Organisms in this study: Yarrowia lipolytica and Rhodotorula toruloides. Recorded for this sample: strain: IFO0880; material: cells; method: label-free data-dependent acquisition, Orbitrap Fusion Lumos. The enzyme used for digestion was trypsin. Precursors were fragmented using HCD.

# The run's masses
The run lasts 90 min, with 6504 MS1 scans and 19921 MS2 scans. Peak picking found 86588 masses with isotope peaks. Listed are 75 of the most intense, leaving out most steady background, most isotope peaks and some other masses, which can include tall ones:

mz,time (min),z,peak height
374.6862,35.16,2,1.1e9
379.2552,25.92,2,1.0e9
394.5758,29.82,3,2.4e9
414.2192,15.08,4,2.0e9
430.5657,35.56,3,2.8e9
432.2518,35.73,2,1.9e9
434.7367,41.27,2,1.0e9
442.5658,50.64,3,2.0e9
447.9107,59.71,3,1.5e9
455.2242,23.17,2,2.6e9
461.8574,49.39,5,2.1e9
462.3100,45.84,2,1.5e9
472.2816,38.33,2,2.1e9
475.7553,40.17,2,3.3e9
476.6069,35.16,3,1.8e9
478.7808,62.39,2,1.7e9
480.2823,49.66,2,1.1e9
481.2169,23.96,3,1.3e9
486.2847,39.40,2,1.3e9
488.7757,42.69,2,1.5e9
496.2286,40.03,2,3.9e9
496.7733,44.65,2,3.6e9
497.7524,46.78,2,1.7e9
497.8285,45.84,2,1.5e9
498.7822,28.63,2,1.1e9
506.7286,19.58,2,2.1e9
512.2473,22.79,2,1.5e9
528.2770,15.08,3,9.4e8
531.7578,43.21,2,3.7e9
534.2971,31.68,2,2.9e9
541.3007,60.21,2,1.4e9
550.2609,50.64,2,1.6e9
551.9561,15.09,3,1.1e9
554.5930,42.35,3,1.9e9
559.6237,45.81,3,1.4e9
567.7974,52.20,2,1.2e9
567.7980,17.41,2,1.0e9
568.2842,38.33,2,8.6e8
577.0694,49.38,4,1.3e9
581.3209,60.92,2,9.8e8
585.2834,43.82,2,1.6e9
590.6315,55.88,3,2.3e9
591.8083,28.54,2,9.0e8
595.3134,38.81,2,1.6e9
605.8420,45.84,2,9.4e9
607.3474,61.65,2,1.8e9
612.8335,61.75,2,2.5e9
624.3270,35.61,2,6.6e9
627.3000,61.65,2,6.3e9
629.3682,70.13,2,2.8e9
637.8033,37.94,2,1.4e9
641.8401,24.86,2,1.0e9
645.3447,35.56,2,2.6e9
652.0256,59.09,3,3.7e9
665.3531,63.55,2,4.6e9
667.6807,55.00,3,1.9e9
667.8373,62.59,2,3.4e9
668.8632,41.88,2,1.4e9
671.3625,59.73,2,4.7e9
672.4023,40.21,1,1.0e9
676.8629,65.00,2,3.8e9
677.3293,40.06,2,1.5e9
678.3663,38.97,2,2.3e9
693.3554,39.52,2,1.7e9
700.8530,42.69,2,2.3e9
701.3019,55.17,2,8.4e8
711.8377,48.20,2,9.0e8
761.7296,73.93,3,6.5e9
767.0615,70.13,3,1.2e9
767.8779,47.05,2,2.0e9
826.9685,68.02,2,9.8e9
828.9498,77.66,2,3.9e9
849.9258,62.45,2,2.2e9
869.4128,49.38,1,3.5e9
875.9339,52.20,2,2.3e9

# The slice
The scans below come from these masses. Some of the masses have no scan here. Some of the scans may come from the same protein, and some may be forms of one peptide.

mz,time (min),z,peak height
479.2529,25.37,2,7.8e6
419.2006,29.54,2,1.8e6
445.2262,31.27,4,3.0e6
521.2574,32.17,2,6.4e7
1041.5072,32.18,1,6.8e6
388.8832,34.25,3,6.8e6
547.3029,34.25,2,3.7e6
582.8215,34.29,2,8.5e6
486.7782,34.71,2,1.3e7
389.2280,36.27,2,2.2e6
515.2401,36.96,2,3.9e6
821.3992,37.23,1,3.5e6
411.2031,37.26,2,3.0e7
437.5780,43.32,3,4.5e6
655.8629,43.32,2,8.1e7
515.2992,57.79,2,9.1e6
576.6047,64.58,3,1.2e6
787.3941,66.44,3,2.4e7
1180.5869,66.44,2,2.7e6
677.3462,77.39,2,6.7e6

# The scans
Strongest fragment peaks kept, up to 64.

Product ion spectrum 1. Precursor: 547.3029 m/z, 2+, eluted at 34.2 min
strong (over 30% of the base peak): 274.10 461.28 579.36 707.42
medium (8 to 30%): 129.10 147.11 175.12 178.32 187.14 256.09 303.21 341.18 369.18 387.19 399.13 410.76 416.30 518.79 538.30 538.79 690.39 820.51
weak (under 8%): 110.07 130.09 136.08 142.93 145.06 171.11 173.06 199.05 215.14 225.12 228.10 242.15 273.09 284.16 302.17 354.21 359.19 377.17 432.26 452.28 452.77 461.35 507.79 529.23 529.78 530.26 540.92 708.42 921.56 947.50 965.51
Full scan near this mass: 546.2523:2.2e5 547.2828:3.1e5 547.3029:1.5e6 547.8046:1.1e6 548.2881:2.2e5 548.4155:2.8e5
Annotation:
147.11 → y1 +K
303.21 → y2 +R
416.30 → y3 +L
579.36 → y4 +Y
707.42 → y5 +Q
354.21 → y5^2
820.51 → y6 +L
410.76 → y6^2
921.56 → y7 +T
461.28 → y7^2
518.79 → y8^2 +D
173.06 → b2 +GD
274.10 → b3 +T
387.19 → b4 +L
947.50 → b8
129.10 → y1-18
130.09 → y1-17
690.39 → y5-17
452.28 → y7-18^2
452.77 → y7-17^2
256.09 → b3-18
369.18 → b4-18
145.06 → a2
359.19 → a4
538.30 → precursor-18^2
538.79 → precursor-17^2
187.14 → internal TL-28
215.14 → internal TL
136.08 → immonium Y
Call: GDTLQYLRK
Reliability: near certain, 99%
Other contenders: none close

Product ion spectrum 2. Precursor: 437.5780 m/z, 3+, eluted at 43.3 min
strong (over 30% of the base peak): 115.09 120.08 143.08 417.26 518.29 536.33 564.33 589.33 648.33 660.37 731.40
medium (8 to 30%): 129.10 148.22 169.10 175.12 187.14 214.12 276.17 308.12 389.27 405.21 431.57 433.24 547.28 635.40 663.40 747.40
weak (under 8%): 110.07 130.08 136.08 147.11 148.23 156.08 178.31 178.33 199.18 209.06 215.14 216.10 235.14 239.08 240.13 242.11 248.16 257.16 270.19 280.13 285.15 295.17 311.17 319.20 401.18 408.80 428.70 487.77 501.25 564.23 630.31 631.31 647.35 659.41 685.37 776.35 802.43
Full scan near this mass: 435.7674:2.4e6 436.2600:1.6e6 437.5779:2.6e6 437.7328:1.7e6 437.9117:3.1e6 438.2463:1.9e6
Annotation:
147.11 → y1 +K
248.16 → y2 +T
319.20 → y3 +A
433.24 → y4 +N
547.28 → y5 +N
648.33 → y6 +T
747.40 → y7 +V
270.19 → b2 +RI
417.26 → b3 +F
564.33 → b4 +F
663.40 → b5 +V
129.10 → y1-18
130.08 → y1-17
631.31 → y6-17
487.77 → b8-18^2
389.27 → a3
536.33 → a4
635.40 → a5
431.57 → precursor-18^3
216.10 → internal TN
401.18 → internal TNNA
120.08 → immonium F
Call: RIFFVTNNATK
Reliability: near certain, 99%
Other contenders: none close

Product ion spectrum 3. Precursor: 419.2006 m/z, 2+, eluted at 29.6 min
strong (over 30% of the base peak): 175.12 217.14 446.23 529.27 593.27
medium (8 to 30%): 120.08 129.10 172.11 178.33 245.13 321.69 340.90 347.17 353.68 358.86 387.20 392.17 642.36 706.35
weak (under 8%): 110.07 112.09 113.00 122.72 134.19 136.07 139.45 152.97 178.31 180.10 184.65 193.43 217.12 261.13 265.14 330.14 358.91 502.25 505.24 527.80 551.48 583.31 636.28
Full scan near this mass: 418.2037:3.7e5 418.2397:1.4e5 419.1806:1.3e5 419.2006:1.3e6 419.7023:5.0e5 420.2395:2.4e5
Annotation:
175.12 → y1 +R
347.17 → y3 +GD
446.23 → y4 +V
593.27 → y5 +M[Oxidation]
706.35 → y6 +I
353.68 → y6^2
245.13 → b2 +MI
392.17 → b3 +M[Oxidation]
330.14 → y3-17
529.27 → y5-64
642.36 → y6-64
217.14 → a2
387.20 → precursor-64^2
261.13 → internal IM[Oxidation]
112.09 → immonium R-17
Call: MIM[Oxidation]VGDR
Reliability: near certain, 99%
Other contenders: none close

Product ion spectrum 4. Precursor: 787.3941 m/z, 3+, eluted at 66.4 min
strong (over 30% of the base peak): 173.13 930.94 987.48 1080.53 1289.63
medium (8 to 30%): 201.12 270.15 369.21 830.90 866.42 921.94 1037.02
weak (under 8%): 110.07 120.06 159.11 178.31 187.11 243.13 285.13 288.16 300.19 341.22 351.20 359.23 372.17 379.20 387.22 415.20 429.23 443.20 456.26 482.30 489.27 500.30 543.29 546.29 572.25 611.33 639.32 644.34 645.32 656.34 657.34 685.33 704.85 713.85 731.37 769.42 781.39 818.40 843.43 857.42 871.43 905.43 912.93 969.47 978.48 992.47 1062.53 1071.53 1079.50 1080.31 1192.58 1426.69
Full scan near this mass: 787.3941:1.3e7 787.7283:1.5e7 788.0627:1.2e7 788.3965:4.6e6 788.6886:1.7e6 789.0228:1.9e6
Annotation:
456.26 → y4
543.29 → y5 +S
644.34 → y6 +T
731.37 → y7 +S
818.40 → y8 +S
905.43 → y9 +S
992.47 → y10 +S
1079.50 → y11 +S
1192.58 → y12 +L
1289.63 → y13 +P
645.32 → y13^2
1426.69 → y14 +H
713.85 → y14^2
830.90 → y16^2 +SF
866.42 → y17^2 +A
930.94 → y18^2 +E
987.48 → y19^2 +L
1037.02 → y20^2 +V
1080.53 → y21^2 +S
201.12 → b2 +SI
288.16 → b3 +S
387.22 → b4 +V
500.30 → b5 +L
704.85 → y14-18^2
857.42 → y17-18^2
921.94 → y18-18^2
978.48 → y19-18^2
270.15 → b3-18
369.21 → b4-18
482.30 → b5-18
173.13 → a2
359.23 → a4
781.39 → precursor-18^3
159.11 → internal SV-28
187.11 → internal SV
243.13 → internal LE
285.13 → internal FH
300.19 → internal ISV
372.17 → internal SFH
429.23 → internal SVLE
443.20 → internal ASFH
110.07 → immonium H
Call: SISVLEASFHPLSSSSSTSPSPR
Reliability: near certain, 99%
Other contenders: none close

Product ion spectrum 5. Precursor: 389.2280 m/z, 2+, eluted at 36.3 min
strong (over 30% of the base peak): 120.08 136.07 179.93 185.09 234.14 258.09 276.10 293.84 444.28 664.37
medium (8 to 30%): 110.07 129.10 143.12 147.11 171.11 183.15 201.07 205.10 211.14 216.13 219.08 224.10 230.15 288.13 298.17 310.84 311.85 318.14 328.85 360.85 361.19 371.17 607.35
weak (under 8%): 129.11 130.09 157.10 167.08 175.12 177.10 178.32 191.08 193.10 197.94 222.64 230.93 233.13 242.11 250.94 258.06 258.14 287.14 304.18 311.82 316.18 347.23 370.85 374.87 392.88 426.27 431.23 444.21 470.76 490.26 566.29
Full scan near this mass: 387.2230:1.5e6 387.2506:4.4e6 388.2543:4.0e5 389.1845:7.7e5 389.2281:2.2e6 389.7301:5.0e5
Annotation:
147.11 → y1 +K
234.14 → y2 +S
347.23 → y3 +I
444.28 → y4 +P
222.64 → y4^2
607.35 → y5 +Y
304.18 → y5^2
664.37 → y6 +G
171.11 → b2 +LG
431.23 → b4 +YP
129.10 → y1-18
130.09 → y1-17
216.13 → y2-18
426.27 → y4-18
143.12 → a2
298.17 → internal PIS
318.14 → internal GYP
136.07 → immonium Y
Call: LGYPISK
Reliability: very likely, 90%
Other contenders: none close

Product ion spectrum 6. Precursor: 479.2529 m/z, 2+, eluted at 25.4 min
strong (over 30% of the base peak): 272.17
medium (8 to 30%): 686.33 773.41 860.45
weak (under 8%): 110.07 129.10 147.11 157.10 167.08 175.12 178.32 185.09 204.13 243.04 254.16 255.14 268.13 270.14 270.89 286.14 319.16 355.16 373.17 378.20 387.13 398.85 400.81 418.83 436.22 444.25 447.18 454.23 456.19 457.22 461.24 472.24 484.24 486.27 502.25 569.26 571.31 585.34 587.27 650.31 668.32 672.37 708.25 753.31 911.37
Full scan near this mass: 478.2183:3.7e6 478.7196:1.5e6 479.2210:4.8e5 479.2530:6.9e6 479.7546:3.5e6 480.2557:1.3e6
Annotation:
175.12 → y1 +R
272.17 → y2 +P
486.27 → y4 +VD
585.34 → y5 +V
672.37 → y6 +S
773.41 → y7 +T
860.45 → y8 +S
185.09 → b2 +PS
286.14 → b3 +T
373.17 → b4 +S
472.24 → b5 +V
571.31 → b6 +V
686.33 → b7 +D
254.16 → y2-18
255.14 → y2-17
378.20 → y7-18^2
167.08 → b2-18
268.13 → b3-18
355.16 → b4-18
454.23 → b5-18
668.32 → b7-18
157.10 → a2
444.25 → a5
Call: PSTSVVDPR
Reliability: near certain, 99%
Other contenders: none close

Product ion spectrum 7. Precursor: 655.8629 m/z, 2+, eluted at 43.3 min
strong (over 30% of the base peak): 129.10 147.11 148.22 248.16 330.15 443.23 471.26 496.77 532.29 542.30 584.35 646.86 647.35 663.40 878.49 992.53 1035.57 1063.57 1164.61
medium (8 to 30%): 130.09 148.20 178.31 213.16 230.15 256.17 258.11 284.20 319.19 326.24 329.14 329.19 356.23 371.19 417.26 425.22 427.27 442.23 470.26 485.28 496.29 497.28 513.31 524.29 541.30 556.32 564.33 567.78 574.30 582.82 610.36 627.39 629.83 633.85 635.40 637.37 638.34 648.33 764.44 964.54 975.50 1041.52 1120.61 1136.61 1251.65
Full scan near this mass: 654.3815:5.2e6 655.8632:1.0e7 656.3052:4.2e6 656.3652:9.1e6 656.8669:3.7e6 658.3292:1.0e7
Same neutral mass as scan 2, at another charge and at about the same time. Recurring here: scan 2's b3, b4, b5, y1, y2, y3 and y6.
Annotation:
147.11 → y1 +K
248.16 → y2 +T
319.19 → y3 +A
648.33 → y6 +TNN
1041.52 → y9 +FFV
417.26 → b3 +RIF
564.33 → b4 +F
663.40 → b5 +V
764.44 → b6 +T
878.49 → b7 +N
992.53 → b8 +N
496.77 → b8^2
1063.57 → b9 +A
532.29 → b9^2
1164.61 → b10 +T
582.82 → b10^2
129.10 → y1-18
130.09 → y1-17
230.15 → y2-18
1136.61 → y10-18
975.50 → b8-17
574.30 → b10-17^2
635.40 → a5
1035.57 → a9
646.86 → precursor-18^2
647.35 → precursor-17^2
Call: RIFFVTNNATK
Reliability: near certain, 99%
Other contenders: none close

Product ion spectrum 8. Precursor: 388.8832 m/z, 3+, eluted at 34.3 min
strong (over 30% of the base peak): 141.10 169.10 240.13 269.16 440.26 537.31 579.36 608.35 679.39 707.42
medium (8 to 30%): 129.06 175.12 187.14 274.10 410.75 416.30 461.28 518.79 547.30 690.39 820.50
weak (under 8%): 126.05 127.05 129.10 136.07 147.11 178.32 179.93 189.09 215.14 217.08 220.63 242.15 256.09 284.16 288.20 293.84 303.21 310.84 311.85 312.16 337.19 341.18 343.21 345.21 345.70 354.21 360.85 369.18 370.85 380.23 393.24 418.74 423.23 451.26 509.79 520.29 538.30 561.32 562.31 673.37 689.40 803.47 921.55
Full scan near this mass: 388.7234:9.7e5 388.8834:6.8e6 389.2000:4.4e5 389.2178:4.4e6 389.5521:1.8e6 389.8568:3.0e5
Relative to scan 1, the neutral mass is about 71.04 Da heavier. The two peak together, so the shorter may have broken off the longer in the ion source. The peaks in common include scan 1's y4, y5, y5^2, y6, y6^2, y7, y7^2 and y8^2.
Annotation:
147.11 → y1 +K
303.21 → y2 +R
416.30 → y3 +L
579.36 → y4 +Y
707.42 → y5 +Q
354.21 → y5^2
820.50 → y6 +L
410.75 → y6^2
921.55 → y7 +T
461.28 → y7^2
518.79 → y8^2 +D
547.30 → y9^2 +G
129.06 → b2 +AG
129.10 → y1-18
690.39 → y5-17
345.70 → y5-17^2
803.47 → y6-17
509.79 → y8-18^2
538.30 → y9-18^2
256.09 → internal GDT-18
274.10 → internal GDT
136.07 → immonium Y
Call: AGDTLQYLRK
Reliability: near certain, 99%
Other contenders: none close

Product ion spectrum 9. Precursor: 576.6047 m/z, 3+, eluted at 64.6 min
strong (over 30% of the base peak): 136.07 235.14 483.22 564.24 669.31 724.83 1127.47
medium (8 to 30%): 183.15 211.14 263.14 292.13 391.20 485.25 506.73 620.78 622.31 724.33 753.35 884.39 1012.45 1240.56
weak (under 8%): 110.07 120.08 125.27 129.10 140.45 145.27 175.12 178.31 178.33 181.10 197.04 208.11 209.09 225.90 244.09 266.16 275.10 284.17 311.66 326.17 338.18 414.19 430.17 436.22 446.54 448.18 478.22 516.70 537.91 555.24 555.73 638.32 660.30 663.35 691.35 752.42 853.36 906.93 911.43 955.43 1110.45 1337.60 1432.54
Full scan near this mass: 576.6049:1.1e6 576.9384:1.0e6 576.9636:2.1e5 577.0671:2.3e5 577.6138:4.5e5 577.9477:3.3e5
Annotation:
175.12 → y1 +R
338.18 → y2 +Y
485.25 → y3 +F
622.31 → y4 +H
311.66 → y4^2
753.35 → y5 +M
884.39 → y6 +M
955.43 → y7 +A
478.22 → y7^2
1012.45 → y8 +G
506.73 → y8^2
1127.47 → y9 +N[Deamidated]
564.24 → y9^2
1240.56 → y10 +L
620.78 → y10^2
669.31 → y11^2 +P
446.54 → y11^3
263.14 → b2 +VY
391.20 → b3 +Q
1110.45 → y9-17
555.73 → y9-17^2
724.83 → y12-17^2
235.14 → a2
183.15 → internal PL-28
211.14 → internal PL
244.09 → internal N[Deamidated]GA
292.13 → internal YQ
326.17 → internal PLN[Deamidated]
110.07 → immonium H
120.08 → immonium F
136.07 → immonium Y
Call: VYQPLN[Deamidated]GAMMHFYR
Reliability: near certain, 99%
Other contenders: none close

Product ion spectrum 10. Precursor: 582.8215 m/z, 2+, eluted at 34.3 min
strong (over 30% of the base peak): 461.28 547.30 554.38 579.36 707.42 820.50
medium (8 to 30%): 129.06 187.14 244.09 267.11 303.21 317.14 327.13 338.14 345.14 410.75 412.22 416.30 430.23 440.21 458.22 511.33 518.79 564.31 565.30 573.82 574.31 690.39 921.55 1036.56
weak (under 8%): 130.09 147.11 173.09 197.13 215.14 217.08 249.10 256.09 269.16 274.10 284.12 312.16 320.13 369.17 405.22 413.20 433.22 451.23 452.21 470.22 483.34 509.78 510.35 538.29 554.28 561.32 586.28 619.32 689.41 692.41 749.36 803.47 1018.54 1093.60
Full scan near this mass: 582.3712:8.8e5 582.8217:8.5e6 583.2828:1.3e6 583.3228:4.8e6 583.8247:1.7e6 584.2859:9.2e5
Same neutral mass as scan 8, in a different charge state and at about the same time. Recurring here: scan 8's y4, y5, y6, y6^2, y7, y7^2, y8^2 and y9^2.
Annotation:
147.11 → y1 +K
303.21 → y2 +R
416.30 → y3 +L
579.36 → y4 +Y
707.42 → y5 +Q
820.50 → y6 +L
410.75 → y6^2
921.55 → y7 +T
461.28 → y7^2
518.79 → y8^2 +D
1093.60 → y9 +G
547.30 → y9^2
129.06 → b2 +AG
244.09 → b3 +D
345.14 → b4 +T
458.22 → b5 +L
586.28 → b6 +Q
1018.54 → b9 +YLR
130.09 → y1-17
690.39 → y5-17
803.47 → y6-17
538.29 → y9-18^2
327.13 → b4-18
440.21 → b5-18
317.14 → a4
430.23 → a5
573.82 → precursor-18^2
574.31 → precursor-17^2
187.14 → internal TL-28
197.13 → internal TL-18
215.14 → internal TL
217.08 → internal DT
256.09 → internal GDT-18
274.10 → internal GDT
Call: AGDTLQYLRK
Reliability: near certain, 99%
Other contenders: none close

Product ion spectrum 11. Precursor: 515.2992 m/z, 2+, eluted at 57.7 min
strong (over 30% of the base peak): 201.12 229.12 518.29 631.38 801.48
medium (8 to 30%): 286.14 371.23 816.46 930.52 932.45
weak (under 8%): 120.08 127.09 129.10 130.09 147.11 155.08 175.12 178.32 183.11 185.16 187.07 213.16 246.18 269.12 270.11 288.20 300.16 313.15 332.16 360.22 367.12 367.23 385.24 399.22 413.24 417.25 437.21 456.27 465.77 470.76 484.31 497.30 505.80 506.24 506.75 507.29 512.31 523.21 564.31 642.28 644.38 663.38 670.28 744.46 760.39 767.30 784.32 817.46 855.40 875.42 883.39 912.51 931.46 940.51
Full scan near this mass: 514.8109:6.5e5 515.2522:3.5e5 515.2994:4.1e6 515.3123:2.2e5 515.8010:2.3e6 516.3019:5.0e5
Annotation:
175.12 → y1 +R
288.20 → y2 +L
417.25 → y3 +E
801.48 → y7
930.52 → y8 +E
465.77 → y8^2
229.12 → b2 +VE
300.16 → b3 +A
413.24 → b4 +I
912.51 → y8-18
201.12 → a2
385.24 → a4
Call: VEAILSELR
Reliability: toss-up, 40%
Other contenders: EVAILSELR, long shot, 5%

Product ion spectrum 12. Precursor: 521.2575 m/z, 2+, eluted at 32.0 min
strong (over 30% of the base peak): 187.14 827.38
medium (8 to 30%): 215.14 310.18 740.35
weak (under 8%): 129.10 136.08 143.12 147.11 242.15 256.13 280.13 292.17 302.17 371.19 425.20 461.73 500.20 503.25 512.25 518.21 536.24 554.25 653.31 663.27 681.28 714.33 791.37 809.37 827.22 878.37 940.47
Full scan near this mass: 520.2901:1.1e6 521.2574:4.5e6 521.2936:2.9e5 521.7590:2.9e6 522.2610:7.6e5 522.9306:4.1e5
Annotation:
147.11 → y1 +K
310.18 → y2 +Y
425.20 → y3 +D
554.25 → y4 +E
653.31 → y5 +V
740.35 → y6 +S
827.38 → y7 +S
940.47 → y8 +L
215.14 → b2 +TL
302.17 → b3 +S
129.10 → y1-18
292.17 → y2-18
536.24 → y4-18
809.37 → y7-18
461.73 → y8-18^2
371.19 → b4-18
714.33 → b7-18
187.14 → a2
512.25 → precursor-18^2
136.08 → immonium Y
Call: TLSSVEDYK
Reliability: near certain, 99%
Other contenders: none close

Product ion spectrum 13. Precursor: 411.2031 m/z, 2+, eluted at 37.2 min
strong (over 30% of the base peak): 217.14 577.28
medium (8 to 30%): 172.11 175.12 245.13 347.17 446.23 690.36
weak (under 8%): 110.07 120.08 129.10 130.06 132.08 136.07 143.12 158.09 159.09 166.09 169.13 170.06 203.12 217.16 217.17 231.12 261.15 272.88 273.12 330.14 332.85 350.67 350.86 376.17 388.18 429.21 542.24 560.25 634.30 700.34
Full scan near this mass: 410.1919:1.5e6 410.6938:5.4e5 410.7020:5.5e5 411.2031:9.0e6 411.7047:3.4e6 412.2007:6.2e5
Against scan 3, this peptide measures about 16.00 Da lighter. Shared peaks include that scan's b2, y1, y3 and y4. Moved by the same mass: that scan's b3 to 376.17, y5 to 577.28, y6 to 690.36.
Annotation:
175.12 → y1 +R
347.17 → y3 +GD
446.23 → y4 +V
577.28 → y5 +M
690.36 → y6 +I
245.13 → b2 +MI
376.17 → b3 +M
158.09 → y1-17
273.12 → y2-17
330.14 → y3-17
429.21 → y4-17
560.25 → y5-17
217.14 → a2
203.12 → internal MV-28
231.12 → internal MV
Call: MIMVGDR
Reliability: near certain, 99%
Other contenders: none close

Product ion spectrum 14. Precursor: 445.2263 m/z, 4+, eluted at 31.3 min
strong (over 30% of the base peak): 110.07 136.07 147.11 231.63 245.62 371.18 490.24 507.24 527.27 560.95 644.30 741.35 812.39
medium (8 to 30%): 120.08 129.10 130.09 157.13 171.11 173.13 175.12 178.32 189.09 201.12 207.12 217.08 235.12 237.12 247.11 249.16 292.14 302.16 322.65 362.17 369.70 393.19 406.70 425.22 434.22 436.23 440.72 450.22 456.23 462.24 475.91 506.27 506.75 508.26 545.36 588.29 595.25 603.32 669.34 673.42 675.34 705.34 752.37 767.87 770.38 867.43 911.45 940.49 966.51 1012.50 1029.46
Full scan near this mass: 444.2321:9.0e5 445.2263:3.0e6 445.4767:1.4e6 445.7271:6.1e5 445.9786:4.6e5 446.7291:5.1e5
Annotation:
147.11 → y1 +K
450.22 → y4 +STD
507.24 → y5 +G
644.30 → y6 +H
322.65 → y6^2
741.35 → y7 +P
371.18 → y7^2
812.39 → y8 +A
406.70 → y8^2
911.45 → y9 +V
456.23 → y9^2
1012.50 → y10 +T
506.75 → y10^2
588.29 → y11^2 +Y
475.91 → y13^3 +HL
508.26 → y14^3 +P
527.27 → y15^3 +G
560.95 → y16^3 +T
490.24 → b5
245.62 → b5^2
603.32 → b6 +L
302.16 → b6^2
867.43 → b8 +YT
434.22 → b8^2
966.51 → b9 +V
129.10 → y1-18
130.09 → y1-17
362.17 → y7-18^2
425.22 → b8-18^2
171.11 → a2
462.24 → a5
440.72 → precursor-18^4
173.13 → internal TV-28
189.09 → internal ST
201.12 → internal TV
207.12 → internal PH-28
217.08 → internal TD
235.12 → internal PH
292.14 → internal GPH
393.19 → internal TGPH
595.25 → internal PHGSTD
110.07 → immonium H
136.07 → immonium Y
Call: PTGPHLYTVAPHGSTDK
Reliability: near certain, 99%
Other contenders: none close

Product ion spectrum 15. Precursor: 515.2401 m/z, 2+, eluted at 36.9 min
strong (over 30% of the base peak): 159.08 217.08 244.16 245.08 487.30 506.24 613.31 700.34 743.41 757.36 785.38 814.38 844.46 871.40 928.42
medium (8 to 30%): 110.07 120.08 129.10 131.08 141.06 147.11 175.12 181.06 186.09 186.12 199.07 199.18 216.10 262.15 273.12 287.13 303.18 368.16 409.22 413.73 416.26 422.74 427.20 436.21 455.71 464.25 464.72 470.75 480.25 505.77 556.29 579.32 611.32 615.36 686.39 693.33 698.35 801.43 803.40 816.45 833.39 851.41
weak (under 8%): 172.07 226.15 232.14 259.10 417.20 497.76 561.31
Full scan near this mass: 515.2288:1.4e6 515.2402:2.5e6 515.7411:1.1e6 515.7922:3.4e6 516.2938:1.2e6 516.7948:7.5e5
Annotation:
175.12 → y1 +R
262.15 → y2 +S
409.22 → y3 +F
556.29 → y4 +F
613.31 → y5 +G
700.34 → y6 +S
757.36 → y7 +G
814.38 → y8 +G
871.40 → y9 +G
436.21 → y9^2
928.42 → y10 +G
464.72 → y10^2
159.08 → b2 +TG
216.10 → b3 +G
273.12 → b4 +G
427.20 → y9-18^2
455.71 → y10-18^2
141.06 → b2-18
131.08 → a2
506.24 → precursor-18^2
172.07 → internal GGG
259.10 → internal GGGS
120.08 → immonium F
Call: TGGGGSGFFSR
Reliability: near certain, 99%
Other contenders: none close

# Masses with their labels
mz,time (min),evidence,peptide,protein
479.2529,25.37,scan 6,PSTSVVDPR,Long-chain-alcohol oxidase (A0A0K3CSI3)
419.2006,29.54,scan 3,MIM[Oxidation]VGDR,4-nitrophenylphosphatase (A0A511KAJ1)
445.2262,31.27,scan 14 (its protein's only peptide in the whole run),PTGPHLYTVAPHGSTDK,proteasome endopeptidase complex (A0A2T0A456) (rests on one peptide)
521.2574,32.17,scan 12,TLSSVEDYK,a variant or close relative of 4-nitrophenylphosphatase (A0A511KAJ1)
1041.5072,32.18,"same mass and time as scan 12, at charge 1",TLSSVEDYK,a variant or close relative of 4-nitrophenylphosphatase (A0A511KAJ1)
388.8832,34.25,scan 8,AGDTLQYLRK,4-nitrophenylphosphatase (A0A511KAJ1)
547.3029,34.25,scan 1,GDTLQYLRK,4-nitrophenylphosphatase (A0A511KAJ1)
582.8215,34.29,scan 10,AGDTLQYLRK,4-nitrophenylphosphatase (A0A511KAJ1)
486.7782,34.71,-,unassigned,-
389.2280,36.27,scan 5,LGYPISK,Long-chain-alcohol oxidase (A0A0K3CSI3)
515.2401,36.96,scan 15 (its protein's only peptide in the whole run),TGGGGSGFFSR,Uncharacterized protein (A0A0K3CDK7) (rests on one peptide)
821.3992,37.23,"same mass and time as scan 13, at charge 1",MIMVGDR,4-nitrophenylphosphatase (A0A511KAJ1)
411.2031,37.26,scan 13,MIMVGDR,4-nitrophenylphosphatase (A0A511KAJ1)
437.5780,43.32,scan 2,RIFFVTNNATK,4-nitrophenylphosphatase (A0A511KAJ1)
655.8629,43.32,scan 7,RIFFVTNNATK,4-nitrophenylphosphatase (A0A511KAJ1)
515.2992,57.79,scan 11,VEAILSELR (only a guess),-
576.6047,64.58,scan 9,VYQPLN[Deamidated]GAMMHFYR,4-nitrophenylphosphatase (A0A511KAJ1)
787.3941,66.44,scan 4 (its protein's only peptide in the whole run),SISVLEASFHPLSSSSSTSPSPR,Pol II transcription elongation factor (A0A2T0A8N5) (rests on one peptide)
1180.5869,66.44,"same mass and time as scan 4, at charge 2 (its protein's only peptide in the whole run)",SISVLEASFHPLSSSSSTSPSPR,Pol II transcription elongation factor (A0A2T0A8N5) (rests on one peptide)
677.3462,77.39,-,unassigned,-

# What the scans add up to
- Scans 1, 2, 3, 7, 8, 9, 10, 12 and 13: 6 peptides of 4-nitrophenylphosphatase (Rt10032_c03g1414, A0A511KAJ1) or of its close relatives.
- Scans 5 and 6: 2 peptides of Long-chain-alcohol oxidase (FGENESH: predicted gene_12.167, A0A0K3CSI3). These scans cover residues 334-340 and 657-665 of its 721 residues.